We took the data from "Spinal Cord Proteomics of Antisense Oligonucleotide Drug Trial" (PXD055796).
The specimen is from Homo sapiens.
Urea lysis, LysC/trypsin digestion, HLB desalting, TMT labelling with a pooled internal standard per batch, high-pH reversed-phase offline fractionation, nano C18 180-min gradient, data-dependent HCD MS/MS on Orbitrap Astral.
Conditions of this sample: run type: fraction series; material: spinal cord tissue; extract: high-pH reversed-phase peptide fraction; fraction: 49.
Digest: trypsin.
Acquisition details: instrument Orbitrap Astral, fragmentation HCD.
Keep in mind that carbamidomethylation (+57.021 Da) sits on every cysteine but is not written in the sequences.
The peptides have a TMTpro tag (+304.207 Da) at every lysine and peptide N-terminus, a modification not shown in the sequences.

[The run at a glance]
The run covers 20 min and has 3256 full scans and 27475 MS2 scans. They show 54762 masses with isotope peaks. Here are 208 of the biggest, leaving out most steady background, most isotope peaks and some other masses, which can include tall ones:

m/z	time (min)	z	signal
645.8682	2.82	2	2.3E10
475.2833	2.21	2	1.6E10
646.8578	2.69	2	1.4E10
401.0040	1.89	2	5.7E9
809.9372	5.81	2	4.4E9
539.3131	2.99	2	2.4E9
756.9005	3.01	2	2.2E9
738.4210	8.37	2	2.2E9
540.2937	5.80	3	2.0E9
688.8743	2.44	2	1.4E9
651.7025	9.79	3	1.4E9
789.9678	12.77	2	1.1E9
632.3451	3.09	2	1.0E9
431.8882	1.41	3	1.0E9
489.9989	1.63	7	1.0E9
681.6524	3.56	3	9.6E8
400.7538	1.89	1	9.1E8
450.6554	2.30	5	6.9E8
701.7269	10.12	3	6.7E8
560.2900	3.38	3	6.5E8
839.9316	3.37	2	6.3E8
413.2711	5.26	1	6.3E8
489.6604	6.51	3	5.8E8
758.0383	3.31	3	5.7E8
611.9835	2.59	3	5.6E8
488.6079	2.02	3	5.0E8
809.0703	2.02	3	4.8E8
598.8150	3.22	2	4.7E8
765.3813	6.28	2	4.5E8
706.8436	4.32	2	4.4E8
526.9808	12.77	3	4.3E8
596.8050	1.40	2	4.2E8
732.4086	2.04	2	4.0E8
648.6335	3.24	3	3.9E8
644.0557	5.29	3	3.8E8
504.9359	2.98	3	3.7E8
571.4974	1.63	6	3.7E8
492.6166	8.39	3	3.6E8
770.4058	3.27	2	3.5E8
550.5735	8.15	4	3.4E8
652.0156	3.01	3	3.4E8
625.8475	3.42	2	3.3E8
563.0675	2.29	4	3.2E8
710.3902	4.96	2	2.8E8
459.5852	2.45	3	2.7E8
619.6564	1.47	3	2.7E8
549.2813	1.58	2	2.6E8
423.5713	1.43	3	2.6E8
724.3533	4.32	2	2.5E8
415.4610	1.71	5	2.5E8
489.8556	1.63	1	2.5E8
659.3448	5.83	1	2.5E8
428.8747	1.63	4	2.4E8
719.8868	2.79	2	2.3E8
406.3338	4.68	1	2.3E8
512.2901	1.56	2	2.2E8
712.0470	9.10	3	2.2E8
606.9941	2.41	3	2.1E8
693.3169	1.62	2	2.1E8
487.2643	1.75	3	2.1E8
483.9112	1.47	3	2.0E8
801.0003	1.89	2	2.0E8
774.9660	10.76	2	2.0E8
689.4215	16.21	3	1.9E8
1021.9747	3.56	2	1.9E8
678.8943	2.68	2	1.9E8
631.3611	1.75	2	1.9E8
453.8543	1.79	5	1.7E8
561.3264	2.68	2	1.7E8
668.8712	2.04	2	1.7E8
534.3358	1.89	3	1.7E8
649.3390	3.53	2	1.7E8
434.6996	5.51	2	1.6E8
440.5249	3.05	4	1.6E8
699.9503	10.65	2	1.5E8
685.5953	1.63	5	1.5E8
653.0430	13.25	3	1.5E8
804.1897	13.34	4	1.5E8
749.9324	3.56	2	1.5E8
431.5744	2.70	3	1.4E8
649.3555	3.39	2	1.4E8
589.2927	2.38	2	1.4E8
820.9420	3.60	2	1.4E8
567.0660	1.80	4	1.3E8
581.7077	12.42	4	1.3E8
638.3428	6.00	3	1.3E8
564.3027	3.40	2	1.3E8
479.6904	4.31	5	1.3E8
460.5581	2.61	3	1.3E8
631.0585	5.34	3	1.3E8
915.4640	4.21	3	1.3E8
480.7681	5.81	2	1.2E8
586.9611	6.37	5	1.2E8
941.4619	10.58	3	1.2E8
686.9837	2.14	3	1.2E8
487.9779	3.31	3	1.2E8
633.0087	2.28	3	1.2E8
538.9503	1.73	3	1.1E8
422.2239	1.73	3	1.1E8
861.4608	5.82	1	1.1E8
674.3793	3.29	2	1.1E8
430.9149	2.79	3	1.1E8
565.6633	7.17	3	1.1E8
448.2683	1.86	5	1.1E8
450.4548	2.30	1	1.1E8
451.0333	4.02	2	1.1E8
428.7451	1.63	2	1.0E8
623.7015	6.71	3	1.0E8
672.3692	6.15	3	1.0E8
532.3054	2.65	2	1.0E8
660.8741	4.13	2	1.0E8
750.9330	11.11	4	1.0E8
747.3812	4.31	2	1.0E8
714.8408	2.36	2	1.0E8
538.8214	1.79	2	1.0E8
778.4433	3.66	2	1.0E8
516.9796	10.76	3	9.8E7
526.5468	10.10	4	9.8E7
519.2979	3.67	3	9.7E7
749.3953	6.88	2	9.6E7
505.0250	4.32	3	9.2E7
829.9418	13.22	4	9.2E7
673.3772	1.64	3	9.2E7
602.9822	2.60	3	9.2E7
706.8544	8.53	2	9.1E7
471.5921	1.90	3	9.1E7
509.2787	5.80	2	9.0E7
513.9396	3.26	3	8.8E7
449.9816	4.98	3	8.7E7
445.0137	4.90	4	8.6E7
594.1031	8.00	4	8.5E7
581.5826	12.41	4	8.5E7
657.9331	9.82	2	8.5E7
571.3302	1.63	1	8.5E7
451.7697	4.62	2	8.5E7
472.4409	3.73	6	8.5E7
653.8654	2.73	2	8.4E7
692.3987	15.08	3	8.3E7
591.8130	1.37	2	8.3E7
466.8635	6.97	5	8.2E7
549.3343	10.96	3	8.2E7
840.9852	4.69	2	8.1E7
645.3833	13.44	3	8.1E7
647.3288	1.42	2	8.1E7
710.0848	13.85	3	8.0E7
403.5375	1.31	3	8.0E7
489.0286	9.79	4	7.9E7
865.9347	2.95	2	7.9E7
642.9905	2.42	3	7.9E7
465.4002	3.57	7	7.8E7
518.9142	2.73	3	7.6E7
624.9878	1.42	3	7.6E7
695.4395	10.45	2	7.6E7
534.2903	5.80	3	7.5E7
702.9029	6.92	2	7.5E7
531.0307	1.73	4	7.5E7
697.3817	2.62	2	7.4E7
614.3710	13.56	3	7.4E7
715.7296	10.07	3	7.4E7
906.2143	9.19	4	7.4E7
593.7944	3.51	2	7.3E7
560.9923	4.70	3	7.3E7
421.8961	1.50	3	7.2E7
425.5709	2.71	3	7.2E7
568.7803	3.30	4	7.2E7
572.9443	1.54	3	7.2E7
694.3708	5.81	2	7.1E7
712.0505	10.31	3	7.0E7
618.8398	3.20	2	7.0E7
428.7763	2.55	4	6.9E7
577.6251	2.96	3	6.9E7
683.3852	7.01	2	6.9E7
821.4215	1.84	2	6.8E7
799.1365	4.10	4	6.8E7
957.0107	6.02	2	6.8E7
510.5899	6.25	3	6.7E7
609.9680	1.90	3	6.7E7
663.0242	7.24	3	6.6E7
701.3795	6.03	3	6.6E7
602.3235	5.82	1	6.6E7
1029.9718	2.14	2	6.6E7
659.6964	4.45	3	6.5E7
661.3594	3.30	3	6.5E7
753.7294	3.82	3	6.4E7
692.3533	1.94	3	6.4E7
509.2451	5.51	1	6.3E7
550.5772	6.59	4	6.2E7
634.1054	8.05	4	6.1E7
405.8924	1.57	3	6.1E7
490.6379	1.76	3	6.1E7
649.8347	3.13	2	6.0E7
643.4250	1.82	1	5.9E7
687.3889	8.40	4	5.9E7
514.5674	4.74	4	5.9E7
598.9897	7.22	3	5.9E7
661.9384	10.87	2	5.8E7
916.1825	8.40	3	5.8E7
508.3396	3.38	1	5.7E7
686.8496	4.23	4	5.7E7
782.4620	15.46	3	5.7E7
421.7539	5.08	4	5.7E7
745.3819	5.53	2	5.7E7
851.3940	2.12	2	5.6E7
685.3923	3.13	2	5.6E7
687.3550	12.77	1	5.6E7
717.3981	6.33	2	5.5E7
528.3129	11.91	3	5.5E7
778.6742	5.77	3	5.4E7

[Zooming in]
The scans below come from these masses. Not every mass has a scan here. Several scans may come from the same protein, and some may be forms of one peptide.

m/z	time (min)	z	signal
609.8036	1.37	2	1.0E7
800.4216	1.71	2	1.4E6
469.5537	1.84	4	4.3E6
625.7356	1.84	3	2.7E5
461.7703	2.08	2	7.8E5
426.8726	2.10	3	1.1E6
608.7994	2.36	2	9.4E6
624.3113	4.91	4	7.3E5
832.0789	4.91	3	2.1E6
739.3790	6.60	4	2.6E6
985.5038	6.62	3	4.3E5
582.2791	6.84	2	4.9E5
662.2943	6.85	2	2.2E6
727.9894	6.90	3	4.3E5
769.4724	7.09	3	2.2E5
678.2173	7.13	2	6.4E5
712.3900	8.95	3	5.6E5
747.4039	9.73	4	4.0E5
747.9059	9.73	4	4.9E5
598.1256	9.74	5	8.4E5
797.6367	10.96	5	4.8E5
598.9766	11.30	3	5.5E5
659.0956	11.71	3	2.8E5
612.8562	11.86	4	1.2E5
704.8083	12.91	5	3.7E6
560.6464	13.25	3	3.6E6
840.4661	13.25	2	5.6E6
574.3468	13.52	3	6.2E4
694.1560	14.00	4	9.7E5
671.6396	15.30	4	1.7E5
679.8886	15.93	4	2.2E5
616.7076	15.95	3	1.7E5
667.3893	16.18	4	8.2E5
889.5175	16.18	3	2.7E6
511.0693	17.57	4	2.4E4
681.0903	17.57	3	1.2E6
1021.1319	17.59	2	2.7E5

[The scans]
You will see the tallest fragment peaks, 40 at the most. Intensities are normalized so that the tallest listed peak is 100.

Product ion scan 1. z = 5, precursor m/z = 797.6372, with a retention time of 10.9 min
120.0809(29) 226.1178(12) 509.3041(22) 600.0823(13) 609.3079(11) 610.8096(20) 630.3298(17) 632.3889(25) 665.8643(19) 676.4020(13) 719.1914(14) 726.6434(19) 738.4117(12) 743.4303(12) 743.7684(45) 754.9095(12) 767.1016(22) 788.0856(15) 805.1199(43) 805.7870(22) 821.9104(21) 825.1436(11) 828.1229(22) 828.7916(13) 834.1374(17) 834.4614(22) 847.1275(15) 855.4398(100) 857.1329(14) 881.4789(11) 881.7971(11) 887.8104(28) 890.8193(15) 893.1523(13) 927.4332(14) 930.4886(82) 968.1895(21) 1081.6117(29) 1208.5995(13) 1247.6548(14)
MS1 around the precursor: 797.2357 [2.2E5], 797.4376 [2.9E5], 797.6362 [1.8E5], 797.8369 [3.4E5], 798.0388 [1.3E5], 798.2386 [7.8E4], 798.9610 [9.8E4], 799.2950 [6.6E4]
Sequence: none found

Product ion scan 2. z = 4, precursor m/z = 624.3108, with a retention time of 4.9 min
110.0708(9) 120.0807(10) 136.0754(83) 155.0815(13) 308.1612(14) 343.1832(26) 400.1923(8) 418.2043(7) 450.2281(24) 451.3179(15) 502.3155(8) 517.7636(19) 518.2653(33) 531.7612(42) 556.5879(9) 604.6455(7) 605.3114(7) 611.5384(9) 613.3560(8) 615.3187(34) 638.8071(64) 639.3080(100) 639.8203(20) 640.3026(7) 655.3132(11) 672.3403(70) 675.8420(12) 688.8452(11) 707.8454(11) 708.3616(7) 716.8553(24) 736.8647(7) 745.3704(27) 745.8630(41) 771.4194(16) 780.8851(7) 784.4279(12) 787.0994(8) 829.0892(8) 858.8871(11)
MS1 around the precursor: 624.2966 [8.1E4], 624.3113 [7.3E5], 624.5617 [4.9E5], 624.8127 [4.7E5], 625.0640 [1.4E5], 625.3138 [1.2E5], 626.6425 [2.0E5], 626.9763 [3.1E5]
Sequence: NEHVDYVDVGGAYVGPTQNR
Chance of being right: 0.99
Annotation: b8^2 isotope (639.3080), immonium Y (136.0754), y6 (672.3403), b8^2 (638.8071), b6^2 (531.7612), y5 (615.3187), y4 (518.2653), b11^2 (745.3704), b3^2 (343.1832), b10^2 (716.8553), b5^2 (450.2281), y7 (771.4194), y5^2 (308.1612), internal GP (155.0815), b4 (784.4279), b10-H2O^2 (707.8454), y6-NH3 (655.3132), immonium H (110.0708), y3-NH3 (400.1923), b12^2 (780.8851), y14-NH3^2 (708.3616), b11-NH3^2 (736.8647)

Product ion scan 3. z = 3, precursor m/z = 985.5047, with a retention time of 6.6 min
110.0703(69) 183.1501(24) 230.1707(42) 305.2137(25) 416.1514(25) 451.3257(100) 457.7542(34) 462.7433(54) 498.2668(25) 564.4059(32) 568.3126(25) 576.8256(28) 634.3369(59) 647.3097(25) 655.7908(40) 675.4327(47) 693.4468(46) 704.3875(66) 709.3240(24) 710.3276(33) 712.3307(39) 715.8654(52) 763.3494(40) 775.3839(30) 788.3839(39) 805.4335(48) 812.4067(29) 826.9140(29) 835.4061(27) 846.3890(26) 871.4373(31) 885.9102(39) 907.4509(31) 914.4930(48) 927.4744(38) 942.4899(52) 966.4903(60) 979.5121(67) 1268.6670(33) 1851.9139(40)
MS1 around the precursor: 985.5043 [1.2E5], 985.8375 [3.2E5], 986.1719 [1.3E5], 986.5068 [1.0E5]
Sequence: ENGVTHPIDYHTTDYVDEIK
Chance of being right: 0.90
Annotation: y1 (451.3257), immonium H (110.0703), prec-H2O^3 (979.5121), b4 (704.3875), b9^2 (634.3369), b6-H2O^2 (462.7433), b10^2 (715.8654), b6 (942.4899), b5 (805.4335), y3-H2O (675.4327), y3 (693.4468), y8-H2O (1268.6670), y2 (564.4059), b11-H2O^2 (775.3839), b8^2 (576.8256), whole tag (305.2137), b8-NH3^2 (568.3126)

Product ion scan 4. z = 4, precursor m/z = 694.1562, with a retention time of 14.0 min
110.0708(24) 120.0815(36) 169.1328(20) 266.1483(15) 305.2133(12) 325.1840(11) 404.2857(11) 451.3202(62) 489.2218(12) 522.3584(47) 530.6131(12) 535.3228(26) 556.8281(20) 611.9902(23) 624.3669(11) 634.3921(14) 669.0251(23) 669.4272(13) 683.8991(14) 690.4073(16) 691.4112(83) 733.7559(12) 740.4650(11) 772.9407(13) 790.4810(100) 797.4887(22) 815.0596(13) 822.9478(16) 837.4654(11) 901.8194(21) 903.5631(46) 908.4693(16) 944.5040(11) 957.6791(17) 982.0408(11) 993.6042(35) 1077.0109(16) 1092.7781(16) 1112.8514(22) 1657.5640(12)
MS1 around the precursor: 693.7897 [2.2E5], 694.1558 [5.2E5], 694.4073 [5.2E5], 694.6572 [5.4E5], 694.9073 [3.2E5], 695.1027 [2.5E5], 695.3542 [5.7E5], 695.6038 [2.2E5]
Sequence: VMVGVIILYDHVHPVGAFAK
Chance of being right: 0.99
Annotation: b5 (790.4810), b4 (691.4112), y1 (451.3202), y2 (522.3584), b6 (903.5631), immonium F (120.0815), y7 (993.6042), b2 (535.3228), immonium H (110.0708), y5 (797.4887), y12^2 (822.9478), y10^2 (683.8991), b3 (634.3921), y3 (669.4272), b11^2 (772.9407), whole tag (305.2133), internal DHVH (489.2218), y4 (740.4650), b1 (404.2857)

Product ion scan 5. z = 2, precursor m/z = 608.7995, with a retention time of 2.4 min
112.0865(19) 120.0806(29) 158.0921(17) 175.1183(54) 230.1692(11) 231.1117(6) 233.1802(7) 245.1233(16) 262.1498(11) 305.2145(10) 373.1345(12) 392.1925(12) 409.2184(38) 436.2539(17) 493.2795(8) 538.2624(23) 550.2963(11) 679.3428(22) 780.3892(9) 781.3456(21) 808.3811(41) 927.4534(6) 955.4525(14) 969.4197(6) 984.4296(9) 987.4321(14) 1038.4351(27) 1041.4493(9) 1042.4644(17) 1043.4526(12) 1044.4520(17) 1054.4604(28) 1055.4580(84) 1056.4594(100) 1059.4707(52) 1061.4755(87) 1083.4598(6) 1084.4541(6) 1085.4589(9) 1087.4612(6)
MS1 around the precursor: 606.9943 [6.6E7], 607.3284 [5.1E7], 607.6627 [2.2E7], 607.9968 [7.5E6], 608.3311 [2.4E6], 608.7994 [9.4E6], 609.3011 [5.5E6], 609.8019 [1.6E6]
Sequence: MGGEEFSR
Chance of being right: 0.99
Annotation: y1 (175.1183), b5 (808.3811), y3 (409.2184), immonium F (120.0806), y4 (538.2624), b4 (679.3428), y7 (781.3456), immonium R-NH3 (112.0865), y1-NH3 (158.0921), b1 (436.2539), y2-NH3 (245.1233), b6 (955.4525), y3-NH3 (392.1925), internal GGEE (373.1345), b3 (550.2963), y2 (262.1498), whole tag (305.2145), a5 (780.3892), b2 (493.2795), a6 (927.4534)

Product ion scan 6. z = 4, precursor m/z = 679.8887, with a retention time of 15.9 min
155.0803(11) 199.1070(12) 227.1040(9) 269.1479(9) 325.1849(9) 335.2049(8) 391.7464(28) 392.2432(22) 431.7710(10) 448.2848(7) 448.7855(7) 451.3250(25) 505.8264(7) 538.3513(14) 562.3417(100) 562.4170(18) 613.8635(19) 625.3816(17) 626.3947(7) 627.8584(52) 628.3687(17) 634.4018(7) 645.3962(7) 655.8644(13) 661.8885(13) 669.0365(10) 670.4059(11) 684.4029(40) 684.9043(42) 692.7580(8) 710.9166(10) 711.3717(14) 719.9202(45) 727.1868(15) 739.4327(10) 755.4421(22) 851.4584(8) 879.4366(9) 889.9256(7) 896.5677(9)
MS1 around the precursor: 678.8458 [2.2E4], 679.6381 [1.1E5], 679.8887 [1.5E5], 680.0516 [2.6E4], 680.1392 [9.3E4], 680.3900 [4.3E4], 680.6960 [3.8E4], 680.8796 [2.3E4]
Sequence: QVHLLLDMLAAIAGPENSSK isolated at M+1
Chance of being right: 0.99
Annotation: b7^2 (562.3417), b8^2 (627.8584), b10^2 (719.9202), b9^2 isotope (684.9043), b9^2 (684.4029), b4^2 (391.7464), y1 (451.3250), b11^2 (755.4421), y3 (625.3816), y2 (538.3513), internal PE-CO (199.1070), internal GP (155.0803), y4 (739.4327), b10-H2O^2 (710.9166), internal PE (227.1040), b3^2 (335.2049), y5-NH3 (851.4584), b5^2 isotope (448.7855), b5^2 (448.2848)

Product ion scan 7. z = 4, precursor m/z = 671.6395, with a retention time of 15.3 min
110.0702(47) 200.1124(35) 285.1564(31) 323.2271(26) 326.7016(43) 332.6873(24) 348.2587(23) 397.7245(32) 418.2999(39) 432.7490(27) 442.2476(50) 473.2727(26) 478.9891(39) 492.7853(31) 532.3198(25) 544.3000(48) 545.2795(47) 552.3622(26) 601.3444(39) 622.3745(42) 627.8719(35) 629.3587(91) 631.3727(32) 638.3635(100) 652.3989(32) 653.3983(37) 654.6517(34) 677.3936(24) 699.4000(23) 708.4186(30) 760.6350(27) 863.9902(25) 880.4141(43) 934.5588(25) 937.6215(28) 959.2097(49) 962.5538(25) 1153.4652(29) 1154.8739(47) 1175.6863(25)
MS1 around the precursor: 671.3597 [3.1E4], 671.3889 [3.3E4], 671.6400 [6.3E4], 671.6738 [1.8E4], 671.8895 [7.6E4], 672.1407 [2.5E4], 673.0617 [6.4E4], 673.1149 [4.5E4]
Sequence: IFSPNVVNLTLVDLPGM(+15.99)TK isolated at M+1
Chance of being right: 0.55
Next best: IFSPNVVNLTLVDLP(+15.99)GMTK isolated at M+1 (0.10)
Positional isomers that this scan does not fully resolve.
Annotation under the best match: y9-H2O^2 (638.3635), b1 (418.2999), b3 isotope (653.3983), b3 (652.3989), y2 (552.3622), b8 (1175.6863), b6 (962.5538), y3 (699.4000)

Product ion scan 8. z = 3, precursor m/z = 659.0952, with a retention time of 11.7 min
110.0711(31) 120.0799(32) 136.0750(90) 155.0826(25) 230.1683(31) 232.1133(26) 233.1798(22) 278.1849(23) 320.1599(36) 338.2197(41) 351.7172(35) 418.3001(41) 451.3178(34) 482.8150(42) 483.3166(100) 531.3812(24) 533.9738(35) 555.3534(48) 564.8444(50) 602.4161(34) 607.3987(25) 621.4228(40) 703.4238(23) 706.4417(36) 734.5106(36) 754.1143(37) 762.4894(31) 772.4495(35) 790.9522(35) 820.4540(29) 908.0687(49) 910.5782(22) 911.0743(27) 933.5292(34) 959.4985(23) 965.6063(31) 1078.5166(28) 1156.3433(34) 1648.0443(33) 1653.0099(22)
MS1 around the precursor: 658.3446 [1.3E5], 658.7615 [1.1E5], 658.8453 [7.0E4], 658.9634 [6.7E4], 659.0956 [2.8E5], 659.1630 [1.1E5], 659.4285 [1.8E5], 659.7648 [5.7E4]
Sequence: KLDYILGLK
Chance of being right: 0.99
Annotation: b3^2 (483.3166), immonium Y (136.0750), b4^2 (564.8444), y3 (621.4228), b7^2 (706.4417), y4 (734.5106), y1 (451.3178)

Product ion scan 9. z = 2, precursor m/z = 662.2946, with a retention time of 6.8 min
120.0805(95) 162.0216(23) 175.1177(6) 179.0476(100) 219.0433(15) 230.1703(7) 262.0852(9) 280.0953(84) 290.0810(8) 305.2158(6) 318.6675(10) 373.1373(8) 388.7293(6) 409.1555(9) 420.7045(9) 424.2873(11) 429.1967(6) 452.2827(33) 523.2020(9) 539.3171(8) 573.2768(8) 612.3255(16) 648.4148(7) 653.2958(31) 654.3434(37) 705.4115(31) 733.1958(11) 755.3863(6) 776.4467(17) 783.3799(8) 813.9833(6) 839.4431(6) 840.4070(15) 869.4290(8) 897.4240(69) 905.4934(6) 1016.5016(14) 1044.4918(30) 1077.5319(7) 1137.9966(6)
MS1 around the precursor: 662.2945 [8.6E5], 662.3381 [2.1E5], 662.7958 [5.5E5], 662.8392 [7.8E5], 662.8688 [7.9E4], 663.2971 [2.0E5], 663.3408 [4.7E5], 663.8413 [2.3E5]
Sequence: FSDEGGFTC
Chance of being right: 0.99
Annotation: y1 (179.0476), immonium F (120.0805), y2 (280.0953), b6 (897.4240), b3 (654.3434), b1 (452.2827), prec-H2O^2 (653.2958), b7 (1044.4918), b5 (840.4070), a7 (1016.5016), a1 (424.2873), y3-H2O (409.1555), y5-H2O (523.2020), y2-H2O (262.0852), b4 (783.3799), b2 (539.3171), a6 (869.4290), whole tag (305.2158), a4 (755.3863)

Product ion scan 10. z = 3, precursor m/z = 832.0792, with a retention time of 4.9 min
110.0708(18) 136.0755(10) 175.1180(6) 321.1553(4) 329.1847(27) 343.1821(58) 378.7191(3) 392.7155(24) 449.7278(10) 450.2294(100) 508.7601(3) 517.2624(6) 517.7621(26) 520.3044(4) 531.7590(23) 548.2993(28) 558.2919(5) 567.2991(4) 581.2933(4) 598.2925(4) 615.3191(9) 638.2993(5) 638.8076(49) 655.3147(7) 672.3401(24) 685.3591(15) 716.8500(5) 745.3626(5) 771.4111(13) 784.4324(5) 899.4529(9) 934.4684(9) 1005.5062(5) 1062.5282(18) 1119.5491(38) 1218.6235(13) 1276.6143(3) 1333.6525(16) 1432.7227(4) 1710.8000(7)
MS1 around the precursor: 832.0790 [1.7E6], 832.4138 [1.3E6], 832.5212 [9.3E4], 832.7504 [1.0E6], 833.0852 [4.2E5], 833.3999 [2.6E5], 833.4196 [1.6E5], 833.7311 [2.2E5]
The same neutral mass as scan 2, in a different charge state and at about the same time. The peaks in common include scan 2's b5^2, b6^2, b8^2, b10^2, b11^2, y5, y6 and y7.
Sequence: NEHVDYVDVGGAYVGPTQNR
Chance of being right: 0.99
Annotation: b5^2 (450.2294), b3^2 (343.1821), b8^2 (638.8076), y11 (1119.5491), b2 (548.2993), b4^2 (392.7155), y6 (672.3401), b6^2 (531.7590), b6 (1062.5282), immonium H (110.0708), y13 (1333.6525), b3 (685.3591), y7 (771.4111), y12 (1218.6235), immonium Y (136.0755), b5 (899.4529), y8 (934.4684), y5 (615.3191), y6-NH3 (655.3147), y16 (1710.8000), y1 (175.1180), y9 (1005.5062), b4 (784.4324), b11^2 (745.3626), b10^2 (716.8500), a2 (520.3044), b10 (1432.7227), b7^2 (581.2933), y5-NH3 (598.2925), b8 (1276.6143)

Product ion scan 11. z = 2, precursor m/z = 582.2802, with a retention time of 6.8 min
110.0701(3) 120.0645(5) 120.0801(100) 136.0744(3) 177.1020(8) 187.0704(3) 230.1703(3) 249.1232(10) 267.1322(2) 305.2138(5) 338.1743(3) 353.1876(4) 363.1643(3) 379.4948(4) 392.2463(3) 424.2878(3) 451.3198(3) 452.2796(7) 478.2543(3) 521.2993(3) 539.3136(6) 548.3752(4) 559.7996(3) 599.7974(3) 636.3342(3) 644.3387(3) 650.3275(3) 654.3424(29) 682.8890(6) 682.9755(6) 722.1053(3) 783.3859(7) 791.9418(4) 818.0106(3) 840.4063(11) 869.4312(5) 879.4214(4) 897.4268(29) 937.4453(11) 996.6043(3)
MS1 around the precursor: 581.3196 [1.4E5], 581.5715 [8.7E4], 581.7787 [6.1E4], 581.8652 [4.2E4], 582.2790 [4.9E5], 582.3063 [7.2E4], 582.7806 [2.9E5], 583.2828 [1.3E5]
Compared with scan 9, this peptide measures about 160.03 Da lighter. The two peak together, so the shorter may have broken off the longer in the ion source. The peaks in common include scan 9's b1, b2, b3, b4, b5 and b6. Moved by the same mass: scan 9's y2 to 120.0645 (y1 here).
Sequence: FSDEGGFT
Chance of being right: 0.99
Annotation: immonium F (120.0801), b3 (654.3424), b6 (897.4268), b5 (840.4063), y2-H2O (249.1232), b4 (783.3859), b1 (452.2796), b2 (539.3136), a6 (869.4312), whole tag (305.2138), y1 (120.0645), b6-H2O (879.4214), b3-H2O (636.3342), y4-H2O (363.1643), internal EG (187.0704), b2-H2O (521.2993), a1 (424.2878), y2 (267.1322)

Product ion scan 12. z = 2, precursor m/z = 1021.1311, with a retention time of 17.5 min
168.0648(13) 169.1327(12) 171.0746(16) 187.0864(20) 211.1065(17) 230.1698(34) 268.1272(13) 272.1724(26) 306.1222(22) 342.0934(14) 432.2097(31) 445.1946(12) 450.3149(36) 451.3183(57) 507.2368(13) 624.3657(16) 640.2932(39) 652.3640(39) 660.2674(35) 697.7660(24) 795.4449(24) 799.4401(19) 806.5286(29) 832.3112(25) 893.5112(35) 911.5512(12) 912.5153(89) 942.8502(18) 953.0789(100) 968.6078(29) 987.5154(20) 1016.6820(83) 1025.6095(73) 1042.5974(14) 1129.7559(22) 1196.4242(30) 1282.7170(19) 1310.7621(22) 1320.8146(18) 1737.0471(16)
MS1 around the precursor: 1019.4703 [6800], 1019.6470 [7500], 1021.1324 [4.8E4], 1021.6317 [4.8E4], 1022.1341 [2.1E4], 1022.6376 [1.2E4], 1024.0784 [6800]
Sequence: FAEFLLPLLIEK
Chance of being right: 0.99
Annotation: b5 (912.5153), y6 (1016.6820), b6 (1025.6095), y1 (451.3183), b3 (652.3640), y4 (806.5286), y7 (1129.7559), b4 (799.4401), a3 (624.3657)

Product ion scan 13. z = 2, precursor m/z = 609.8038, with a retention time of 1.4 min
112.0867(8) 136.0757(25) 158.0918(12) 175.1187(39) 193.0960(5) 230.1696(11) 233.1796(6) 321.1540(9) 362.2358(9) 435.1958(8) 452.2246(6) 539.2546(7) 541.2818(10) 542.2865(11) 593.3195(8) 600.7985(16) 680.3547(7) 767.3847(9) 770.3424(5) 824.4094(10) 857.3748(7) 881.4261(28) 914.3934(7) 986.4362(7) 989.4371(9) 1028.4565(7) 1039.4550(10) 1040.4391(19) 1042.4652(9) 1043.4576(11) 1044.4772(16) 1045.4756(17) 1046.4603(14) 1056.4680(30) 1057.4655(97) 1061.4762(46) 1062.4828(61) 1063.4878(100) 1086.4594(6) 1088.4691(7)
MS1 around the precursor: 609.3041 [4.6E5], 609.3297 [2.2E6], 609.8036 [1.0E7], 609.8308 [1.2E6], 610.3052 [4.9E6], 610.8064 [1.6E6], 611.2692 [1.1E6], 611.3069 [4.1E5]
Sequence: GSGSSSGGYR
Chance of being right: 0.99
Annotation: y1 (175.1187), b8 (881.4261), immonium Y (136.0757), prec-H2O^2 (600.7985), y1-NH3 (158.0918), b7 (824.4094), y2-NH3 (321.1540), b6 (767.3847), b1 (362.2358), y4-NH3 (435.1958), immonium R-NH3 (112.0867), b4 (593.3195), y5 (539.2546), b5 (680.3547), y9 (857.3748), y4 (452.2246), y8 (770.3424)

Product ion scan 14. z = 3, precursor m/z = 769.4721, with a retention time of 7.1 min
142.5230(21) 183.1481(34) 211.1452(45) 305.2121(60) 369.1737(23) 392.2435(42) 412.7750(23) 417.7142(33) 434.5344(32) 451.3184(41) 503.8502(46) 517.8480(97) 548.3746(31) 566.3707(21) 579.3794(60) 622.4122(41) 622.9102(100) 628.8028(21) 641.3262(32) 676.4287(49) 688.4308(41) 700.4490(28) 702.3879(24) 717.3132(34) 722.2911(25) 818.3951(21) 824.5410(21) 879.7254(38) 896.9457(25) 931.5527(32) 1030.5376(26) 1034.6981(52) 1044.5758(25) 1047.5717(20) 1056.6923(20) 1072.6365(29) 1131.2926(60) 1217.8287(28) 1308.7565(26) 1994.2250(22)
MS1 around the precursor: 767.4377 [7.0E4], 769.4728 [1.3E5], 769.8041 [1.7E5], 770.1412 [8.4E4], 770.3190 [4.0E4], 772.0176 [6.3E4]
Sequence: SKPIPIMPASPQK
Chance of being right: 0.99
Annotation: b6^2 (622.9102), b4^2 (517.8480), whole tag (305.2121), y2 (579.3794), b4 (1034.6981), y3 (676.4287), internal PI (211.1452), b1 (392.2435), b7^2 (688.4308), y1 (451.3184), internal PI-CO (183.1481), y6 (931.5527), y7-H2O (1044.5758), b2^2 (412.7750), b5^2 (566.3707), b2 (824.5410)

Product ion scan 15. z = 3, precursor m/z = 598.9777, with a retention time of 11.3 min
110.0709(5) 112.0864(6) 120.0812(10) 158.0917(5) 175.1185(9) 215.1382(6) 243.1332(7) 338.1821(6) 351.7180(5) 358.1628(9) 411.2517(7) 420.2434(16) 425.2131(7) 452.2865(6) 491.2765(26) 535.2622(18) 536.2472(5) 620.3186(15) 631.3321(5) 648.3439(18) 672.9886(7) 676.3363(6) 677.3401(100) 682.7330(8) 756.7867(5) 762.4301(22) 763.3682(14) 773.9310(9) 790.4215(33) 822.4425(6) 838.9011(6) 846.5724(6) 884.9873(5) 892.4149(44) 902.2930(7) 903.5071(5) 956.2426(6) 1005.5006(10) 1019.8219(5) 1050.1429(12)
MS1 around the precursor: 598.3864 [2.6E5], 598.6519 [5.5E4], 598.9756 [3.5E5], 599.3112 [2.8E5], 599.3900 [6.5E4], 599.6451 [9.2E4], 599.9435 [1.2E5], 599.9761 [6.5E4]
Sequence: DAEGILEDLQS(-18.01)YR
Chance of being right: 0.50
Next best: DAEGILED(-18.01)LQSYR (0.10)
Positional isomers that this scan does not fully resolve.
Annotation under the best match: b4 (677.3401), y7 (892.4149), b5 (790.4215), b2 (491.2765), a5 (762.4301), y5 (648.3439), y4 (535.2622), b1 (420.2434), b3 (620.3186), y6 (763.3682), y8 (1005.5006), y1 (175.1185), internal LE (243.1332), internal LE-CO (215.1382), immonium R-NH3 (112.0864), y2 (338.1821), b6 (903.5071), y1-NH3 (158.0917)

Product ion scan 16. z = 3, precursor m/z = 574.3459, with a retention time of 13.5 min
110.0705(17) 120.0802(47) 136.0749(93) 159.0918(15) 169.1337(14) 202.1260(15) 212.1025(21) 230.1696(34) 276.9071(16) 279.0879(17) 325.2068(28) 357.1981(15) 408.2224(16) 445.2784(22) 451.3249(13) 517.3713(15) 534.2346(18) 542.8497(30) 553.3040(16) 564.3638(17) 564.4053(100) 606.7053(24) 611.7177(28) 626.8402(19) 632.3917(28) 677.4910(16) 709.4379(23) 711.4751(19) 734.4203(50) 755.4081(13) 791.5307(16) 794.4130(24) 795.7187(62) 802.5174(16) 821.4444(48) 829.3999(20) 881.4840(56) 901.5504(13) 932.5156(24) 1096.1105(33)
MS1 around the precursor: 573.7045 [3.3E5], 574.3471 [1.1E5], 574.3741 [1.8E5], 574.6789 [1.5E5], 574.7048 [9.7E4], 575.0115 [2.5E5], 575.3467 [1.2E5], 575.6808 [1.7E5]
Sequence: CIVGFYILK
Chance of being right: 0.65
Annotation: y2 (564.4053), immonium Y (136.0749), b5 (881.4840), b4 (734.4203), immonium F (120.0802), y3 (677.4910), y1 (451.3249)

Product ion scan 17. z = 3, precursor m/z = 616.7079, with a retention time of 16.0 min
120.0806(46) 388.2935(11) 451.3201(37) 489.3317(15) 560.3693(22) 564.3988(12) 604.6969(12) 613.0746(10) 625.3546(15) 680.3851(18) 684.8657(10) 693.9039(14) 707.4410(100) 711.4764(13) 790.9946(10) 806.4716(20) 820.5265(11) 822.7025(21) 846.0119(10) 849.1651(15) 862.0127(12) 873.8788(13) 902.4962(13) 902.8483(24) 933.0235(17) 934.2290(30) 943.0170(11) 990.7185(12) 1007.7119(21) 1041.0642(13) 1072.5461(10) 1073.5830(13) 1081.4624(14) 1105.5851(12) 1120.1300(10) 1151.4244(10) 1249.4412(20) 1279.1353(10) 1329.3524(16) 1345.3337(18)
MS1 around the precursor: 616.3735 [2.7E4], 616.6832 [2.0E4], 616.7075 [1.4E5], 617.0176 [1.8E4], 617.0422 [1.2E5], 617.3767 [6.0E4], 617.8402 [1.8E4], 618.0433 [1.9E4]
Sequence: LAAFLESTFLK
Chance of being right: 0.99
Annotation: b4 (707.4410), immonium F (120.0806), y1 (451.3201), b3 (560.3693), y9^2 (680.3851), b2 (489.3317), y3 (711.4764), y2 (564.3988), b5 (820.5265)

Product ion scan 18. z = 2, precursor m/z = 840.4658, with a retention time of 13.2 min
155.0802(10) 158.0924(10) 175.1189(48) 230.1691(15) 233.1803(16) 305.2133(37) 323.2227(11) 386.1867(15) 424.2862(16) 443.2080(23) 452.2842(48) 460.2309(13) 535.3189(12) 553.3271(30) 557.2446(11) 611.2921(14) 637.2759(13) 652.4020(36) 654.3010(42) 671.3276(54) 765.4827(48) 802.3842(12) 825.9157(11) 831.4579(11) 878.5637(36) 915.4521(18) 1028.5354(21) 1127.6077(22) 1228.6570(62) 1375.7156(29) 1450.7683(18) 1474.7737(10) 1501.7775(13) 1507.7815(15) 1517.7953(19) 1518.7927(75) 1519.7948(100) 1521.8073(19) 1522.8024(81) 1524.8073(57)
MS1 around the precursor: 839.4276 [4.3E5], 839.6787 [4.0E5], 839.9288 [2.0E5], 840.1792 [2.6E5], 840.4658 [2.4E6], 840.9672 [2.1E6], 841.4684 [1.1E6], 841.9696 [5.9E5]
Sequence: FTVLLMPNGPMR
Chance of being right: 0.99
Annotation: y11 (1228.6570), y6 (671.3276), y1 (175.1189), b1 (452.2842), b4 (765.4827), y6-NH3 (654.3010), whole tag (305.2133), b3 (652.4020), b5 (878.5637), b2 (553.3271), y4-NH3 (443.2080), y10 (1127.6077), y9 (1028.5354), y8 (915.4521), a1 (424.2862), y3-NH3 (386.1867), y4 (460.2309), y7 (802.3842), b2-H2O (535.3189), prec-H2O^2 (831.4579), y5-NH3 (557.2446), y1-NH3 (158.0924), internal GP (155.0802)

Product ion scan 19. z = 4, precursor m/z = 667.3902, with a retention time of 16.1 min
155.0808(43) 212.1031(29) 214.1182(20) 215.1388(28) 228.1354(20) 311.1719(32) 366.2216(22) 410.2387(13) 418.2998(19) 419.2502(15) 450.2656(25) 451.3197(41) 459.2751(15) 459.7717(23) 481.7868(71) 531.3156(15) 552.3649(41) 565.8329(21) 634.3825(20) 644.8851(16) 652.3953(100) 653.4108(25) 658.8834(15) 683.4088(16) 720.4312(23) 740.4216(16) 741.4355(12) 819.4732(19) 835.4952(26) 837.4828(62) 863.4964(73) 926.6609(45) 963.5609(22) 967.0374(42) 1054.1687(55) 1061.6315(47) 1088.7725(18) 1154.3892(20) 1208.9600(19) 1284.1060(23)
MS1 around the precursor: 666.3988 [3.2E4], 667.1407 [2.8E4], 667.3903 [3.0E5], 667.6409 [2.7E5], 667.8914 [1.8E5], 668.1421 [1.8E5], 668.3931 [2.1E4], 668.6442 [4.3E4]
Sequence: IFSPNVVNLTLVDLPGMTK
Chance of being right: 0.99
Annotation: b3 (652.3953), b5 (863.4964), y5 (837.4828), b7 (1061.6315), y2 (552.3649), y1 (451.3197), internal PNV (311.1719), a5 (835.4952), b3-H2O (634.3825), y5-H2O (819.4732), b1 (418.2998), y3 (683.4088), y4 (740.4216), y5^2 (419.2502), y5-H2O^2 (410.2387)

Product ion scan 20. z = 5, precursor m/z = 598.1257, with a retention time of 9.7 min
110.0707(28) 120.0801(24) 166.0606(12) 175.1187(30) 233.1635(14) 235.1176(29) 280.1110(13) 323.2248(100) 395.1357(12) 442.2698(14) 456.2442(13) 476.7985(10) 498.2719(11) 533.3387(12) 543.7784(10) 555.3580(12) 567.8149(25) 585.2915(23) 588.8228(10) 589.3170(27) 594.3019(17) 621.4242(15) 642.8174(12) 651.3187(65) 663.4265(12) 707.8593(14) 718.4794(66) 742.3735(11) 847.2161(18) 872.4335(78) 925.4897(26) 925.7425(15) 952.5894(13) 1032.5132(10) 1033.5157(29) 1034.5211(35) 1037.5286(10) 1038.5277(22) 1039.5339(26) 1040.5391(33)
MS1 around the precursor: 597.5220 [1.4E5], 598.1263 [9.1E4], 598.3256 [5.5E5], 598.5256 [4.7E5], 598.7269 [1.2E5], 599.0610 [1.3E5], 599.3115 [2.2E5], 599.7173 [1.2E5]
Sequence: HIHSCFTNISCFLLPHPGLK
Chance of being right: 0.99
Annotation: y4 (718.4794), b8^2 (651.3187), immonium H (110.0707), immonium F (120.0801), b7-H2O^2 (585.2915), b7^2 (594.3019), y3 (621.4242), b9^2 (707.8593), b1 (442.2698), y6 (952.5894), y7^2 (533.3387), b2 (555.3580), internal SCF (395.1357), y9^2 (663.4265), b8-NH3^2 (642.8174), b10-H2O^2 (742.3735), y6^2 (476.7985), b6^2 (543.7784)

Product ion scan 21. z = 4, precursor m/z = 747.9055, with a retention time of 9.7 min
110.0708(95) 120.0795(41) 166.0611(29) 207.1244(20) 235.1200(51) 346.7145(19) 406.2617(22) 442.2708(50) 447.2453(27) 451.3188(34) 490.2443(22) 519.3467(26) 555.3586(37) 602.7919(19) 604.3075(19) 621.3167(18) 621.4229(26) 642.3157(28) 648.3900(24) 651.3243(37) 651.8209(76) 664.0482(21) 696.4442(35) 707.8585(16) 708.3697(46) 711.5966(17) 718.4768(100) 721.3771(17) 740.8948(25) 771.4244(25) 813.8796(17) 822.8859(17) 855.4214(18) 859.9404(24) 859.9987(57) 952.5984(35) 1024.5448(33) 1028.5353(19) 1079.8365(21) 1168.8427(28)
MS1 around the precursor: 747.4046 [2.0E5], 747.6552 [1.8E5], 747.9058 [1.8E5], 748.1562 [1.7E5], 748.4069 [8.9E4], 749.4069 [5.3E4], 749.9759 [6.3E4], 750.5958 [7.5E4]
Sequence: HIHSCFTNISCFLLPHPGLK isolated at M+2
Chance of being right: 0.90
Annotation: y4 (718.4768), immonium H (110.0708), b8^2 isotope (651.8209), internal PH (235.1200), b1 (442.2708), immonium F (120.0795), b2 (555.3586), b8^2 (651.3243), y6 (952.5984), y1 (451.3188), b8-H2O^2 (642.3157), y3 (621.4229), internal PH-CO (207.1244), b3^2 (346.7145), b11-NH3^2 (822.8859), b9^2 (707.8585)

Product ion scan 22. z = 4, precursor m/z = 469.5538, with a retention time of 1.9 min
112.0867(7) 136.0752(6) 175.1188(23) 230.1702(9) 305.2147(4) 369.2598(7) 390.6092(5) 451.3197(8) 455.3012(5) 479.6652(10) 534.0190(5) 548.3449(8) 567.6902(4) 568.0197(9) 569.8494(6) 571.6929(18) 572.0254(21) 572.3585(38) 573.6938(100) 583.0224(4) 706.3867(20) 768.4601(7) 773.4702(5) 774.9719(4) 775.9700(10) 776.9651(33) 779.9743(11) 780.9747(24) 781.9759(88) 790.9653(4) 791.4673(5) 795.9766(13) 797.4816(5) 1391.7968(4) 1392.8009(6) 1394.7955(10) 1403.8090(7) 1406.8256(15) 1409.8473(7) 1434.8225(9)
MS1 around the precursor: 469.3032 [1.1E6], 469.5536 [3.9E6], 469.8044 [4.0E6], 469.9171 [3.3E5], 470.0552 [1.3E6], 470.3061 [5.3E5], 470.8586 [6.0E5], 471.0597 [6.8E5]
Sequence: KKPGIYTR
Chance of being right: 0.90
Annotation: y1 (175.1188), y6 (706.3867), b5^3 (479.6652), b7^3 isotope (568.0197), b1^2 (369.2598), immonium R-NH3 (112.0867), y7^2 (569.8494), immonium Y (136.0752), b6^3 (534.0190), b2^3 (390.6092), whole tag (305.2147), b7^3 (567.6902)

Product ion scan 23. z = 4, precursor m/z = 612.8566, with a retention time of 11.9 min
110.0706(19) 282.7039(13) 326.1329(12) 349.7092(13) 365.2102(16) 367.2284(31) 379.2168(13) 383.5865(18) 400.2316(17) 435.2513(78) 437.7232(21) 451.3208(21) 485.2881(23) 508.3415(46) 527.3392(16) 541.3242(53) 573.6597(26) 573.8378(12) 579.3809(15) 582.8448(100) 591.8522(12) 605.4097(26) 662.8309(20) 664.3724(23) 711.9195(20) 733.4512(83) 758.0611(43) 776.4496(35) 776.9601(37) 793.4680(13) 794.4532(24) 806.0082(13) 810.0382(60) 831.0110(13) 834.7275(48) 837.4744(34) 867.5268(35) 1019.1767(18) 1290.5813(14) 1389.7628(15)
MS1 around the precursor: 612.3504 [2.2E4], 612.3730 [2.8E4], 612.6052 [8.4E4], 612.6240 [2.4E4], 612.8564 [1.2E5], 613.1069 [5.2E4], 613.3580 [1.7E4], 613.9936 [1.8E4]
Sequence: WQHLVLTYLQQPQGK isolated at M+1
Chance of being right: 0.90
Annotation: b7-H2O^2 (582.8448), y4 (733.4512), b4^2 (435.2513), b6^2 (541.3242), y2 (508.3415), y4^2 (367.2284), b8-H2O^2 (664.3724), y1 (451.3208), immonium H (110.0706), b7^2 (591.8522)

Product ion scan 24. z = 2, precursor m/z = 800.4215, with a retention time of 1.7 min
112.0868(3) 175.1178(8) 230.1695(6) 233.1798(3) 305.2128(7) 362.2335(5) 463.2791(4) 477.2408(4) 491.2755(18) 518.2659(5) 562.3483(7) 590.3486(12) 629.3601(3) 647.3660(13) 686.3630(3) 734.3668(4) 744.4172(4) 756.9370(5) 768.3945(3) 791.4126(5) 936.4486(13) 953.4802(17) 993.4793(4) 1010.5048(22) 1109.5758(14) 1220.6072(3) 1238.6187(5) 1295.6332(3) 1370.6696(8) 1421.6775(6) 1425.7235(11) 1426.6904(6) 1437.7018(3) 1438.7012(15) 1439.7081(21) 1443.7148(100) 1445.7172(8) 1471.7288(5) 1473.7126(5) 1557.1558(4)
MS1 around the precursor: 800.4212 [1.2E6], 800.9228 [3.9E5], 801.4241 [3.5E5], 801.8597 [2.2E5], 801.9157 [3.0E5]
Sequence: GEVGPP(+15.99)GPAGSAGAR
Chance of being right: 0.70
Annotation: y12 (1010.5048), b2 (491.2755), y11 (953.4802), y13 (1109.5758), b4 (647.3660), y11-NH3 (936.4486), b3 (590.3486), b14 (1425.7235), y1 (175.1178), a3 (562.3483), whole tag (305.2128), y6 (518.2659), b1 (362.2335), y14 (1238.6187), prec-H2O^2 (791.4126), y12-NH3 (993.4793), a2 (463.2791), y11^2 (477.2408), b5 (744.4172), b4-H2O (629.3601), y8 (686.3630), y14-H2O (1220.6072), immonium R-NH3 (112.0868)

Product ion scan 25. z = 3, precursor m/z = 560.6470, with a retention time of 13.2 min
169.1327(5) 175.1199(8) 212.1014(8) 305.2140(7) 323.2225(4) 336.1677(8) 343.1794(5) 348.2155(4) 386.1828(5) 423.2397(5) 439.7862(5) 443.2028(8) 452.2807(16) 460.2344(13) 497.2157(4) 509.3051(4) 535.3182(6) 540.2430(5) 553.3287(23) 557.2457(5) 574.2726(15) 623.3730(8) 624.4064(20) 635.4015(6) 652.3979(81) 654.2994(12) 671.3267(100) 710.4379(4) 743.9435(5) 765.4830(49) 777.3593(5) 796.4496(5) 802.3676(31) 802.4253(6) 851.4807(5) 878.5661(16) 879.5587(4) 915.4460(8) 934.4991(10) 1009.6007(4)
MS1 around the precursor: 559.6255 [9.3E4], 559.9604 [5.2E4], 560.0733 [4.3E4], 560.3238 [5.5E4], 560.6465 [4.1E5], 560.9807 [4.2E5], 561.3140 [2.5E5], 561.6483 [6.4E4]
The same neutral mass as scan 18, in a different charge state and at about the same time. Recurring here: scan 18's b3, b4, b5, y1, y4, y6, y7 and y8.
Sequence: FTVLLMPNGPMR
Chance of being right: 0.99
Annotation: y6 (671.3267), b3 (652.3979), b4 (765.4830), y7 (802.3676), b2 (553.3287), a3 (624.4064), b5 (878.5661), b1 (452.2807), y5 (574.2726), y4 (460.2344), y6-NH3 (654.2994), internal PN (212.1014), y6^2 (336.1677), y8 (915.4460), y4-NH3 (443.2028), y1 (175.1199), whole tag (305.2140), b2-H2O (535.3182), y3-NH3 (386.1828), y5-NH3 (557.2457), b6 (1009.6007), internal PNGPM (497.2157)

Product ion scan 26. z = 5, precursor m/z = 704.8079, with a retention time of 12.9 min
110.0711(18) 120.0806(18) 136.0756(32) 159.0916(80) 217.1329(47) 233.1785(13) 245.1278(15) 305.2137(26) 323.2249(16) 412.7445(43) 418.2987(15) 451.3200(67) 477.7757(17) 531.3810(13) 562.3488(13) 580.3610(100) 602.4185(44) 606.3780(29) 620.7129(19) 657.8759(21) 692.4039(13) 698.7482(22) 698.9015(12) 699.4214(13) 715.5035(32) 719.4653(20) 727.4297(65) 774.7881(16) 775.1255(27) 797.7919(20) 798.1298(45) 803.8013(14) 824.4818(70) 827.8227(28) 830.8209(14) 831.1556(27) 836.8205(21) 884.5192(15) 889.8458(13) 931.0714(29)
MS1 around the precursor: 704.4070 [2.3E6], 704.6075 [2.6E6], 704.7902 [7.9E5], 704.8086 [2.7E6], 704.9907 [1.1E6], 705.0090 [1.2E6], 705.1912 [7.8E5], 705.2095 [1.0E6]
Sequence: LLALYNQGHIKPHIDSVWPFEK isolated at M+2
Chance of being right: 0.99
Annotation: y2 (580.3610), immonium W (159.0916), y4 (824.4818), y1 (451.3200), y3 (727.4297), internal PF-CO (217.1329), b3 (602.4185), y4^2 (412.7445), b4 (715.5035), immonium Y (136.0756), b15^3 isotope (775.1255), whole tag (305.2137), b13^3 (698.7482), b9^2 (657.8759), b17^3 (836.8205), b11^3 (620.7129), immonium F (120.0806), immonium H (110.0711), b15^3 (774.7881), b1 (418.2987), internal PF (245.1278), b16^3 (803.8013), b2 (531.3810), y2-H2O (562.3488)

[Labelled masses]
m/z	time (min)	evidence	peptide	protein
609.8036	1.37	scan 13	GSGSSSGGYR	KRT1 (or a close relative), a contaminant
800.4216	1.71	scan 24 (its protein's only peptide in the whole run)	GEVGPP(+15.99)GPAGSAGAR (uncertain)	COL2A1, if the peptide is right (rests on one peptide)
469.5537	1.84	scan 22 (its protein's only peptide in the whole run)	KKPGIYTR	CFD (rests on one peptide)
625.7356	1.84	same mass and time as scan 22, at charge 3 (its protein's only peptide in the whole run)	KKPGIYTR	CFD (rests on one peptide)
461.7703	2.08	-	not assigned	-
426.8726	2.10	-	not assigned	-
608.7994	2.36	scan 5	MGGEEFSR	ATL1
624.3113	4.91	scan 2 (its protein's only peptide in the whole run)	NEHVDYVDVGGAYVGPTQNR	MAOA (rests on one peptide)
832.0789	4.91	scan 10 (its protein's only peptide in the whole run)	NEHVDYVDVGGAYVGPTQNR	MAOA (rests on one peptide)
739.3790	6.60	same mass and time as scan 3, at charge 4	ENGVTHPIDYHTTDYVDEIK	VAT1
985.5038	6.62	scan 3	ENGVTHPIDYHTTDYVDEIK	VAT1
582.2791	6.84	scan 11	FSDEGGFT	MOG
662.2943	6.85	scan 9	FSDEGGFTC	MOG
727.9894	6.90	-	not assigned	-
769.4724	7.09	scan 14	SKPIPIMPASPQK	DNM1L
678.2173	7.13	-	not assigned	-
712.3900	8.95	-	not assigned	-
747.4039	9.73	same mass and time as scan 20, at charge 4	HIHSCFTNISCFLLPHPGLK	ATL1
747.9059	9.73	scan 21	HIHSCFTNISCFLLPHPGLK isolated at M+2	ATL1
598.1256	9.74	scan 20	HIHSCFTNISCFLLPHPGLK	ATL1
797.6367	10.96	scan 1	not assigned	-
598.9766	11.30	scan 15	DAEGILEDLQS(-18.01)YR (uncertain)	CYRIB, if the peptide is right
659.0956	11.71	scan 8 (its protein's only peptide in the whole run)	KLDYILGLK	RPS9 (rests on one peptide)
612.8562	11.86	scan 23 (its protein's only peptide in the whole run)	WQHLVLTYLQQPQGK isolated at M+1	LYST (rests on one peptide)
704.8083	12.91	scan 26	LLALYNQGHIKPHIDSVWPFEK isolated at M+2	VAT1
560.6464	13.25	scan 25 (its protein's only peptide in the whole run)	FTVLLMPNGPMR	PA2G4 (rests on one peptide)
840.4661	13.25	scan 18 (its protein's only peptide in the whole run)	FTVLLMPNGPMR	PA2G4 (rests on one peptide)
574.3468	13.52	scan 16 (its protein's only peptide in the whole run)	CIVGFYILK (uncertain)	LYST, if the peptide is right (rests on one peptide)
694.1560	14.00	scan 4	VMVGVIILYDHVHPVGAFAK	CYRIB
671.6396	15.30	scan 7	IFSPNVVNLTLVDLPGM(+15.99)TK isolated at M+1 (uncertain)	DNM1L, if the peptide is right
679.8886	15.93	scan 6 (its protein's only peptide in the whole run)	QVHLLLDMLAAIAGPENSSK isolated at M+1	ATG2B (rests on one peptide)
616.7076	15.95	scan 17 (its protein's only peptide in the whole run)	LAAFLESTFLK	NRBP2 (rests on one peptide)
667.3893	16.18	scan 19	IFSPNVVNLTLVDLPGMTK	DNM1L
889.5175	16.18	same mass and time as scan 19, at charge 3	IFSPNVVNLTLVDLPGMTK	DNM1L
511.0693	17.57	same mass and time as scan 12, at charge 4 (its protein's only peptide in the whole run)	FAEFLLPLLIEK	MMS19 (rests on one peptide)
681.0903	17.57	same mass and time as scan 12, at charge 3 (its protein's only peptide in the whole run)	FAEFLLPLLIEK	MMS19 (rests on one peptide)
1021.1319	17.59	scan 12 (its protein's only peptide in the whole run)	FAEFLLPLLIEK	MMS19 (rests on one peptide)

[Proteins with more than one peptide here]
- Scans 3 and 26: 2 peptides of Synaptic vesicle membrane protein VAT-1 homolog (VAT1, Q99536). These scans cover residues 231-250 and 345-366 of its 393 residues.
- Scans 5, 20 and 21: 2 peptides of Atlastin-1 (ATL1, Q8WXF7). These scans cover residues 256-275 and 408-415 of its 558 residues.
- Scans 9 and 11: 2 peptides of Myelin-oligodendrocyte glycoprotein (MOG, Q16653). These scans cover residues 119-127 of its 247 residues.
- Scans 14 and 19: 2 peptides of Dynamin-1-like protein (DNM1L, O00429). These scans cover residues 134-152 and 607-619 of its 736 residues. Scan 7 may belong here too.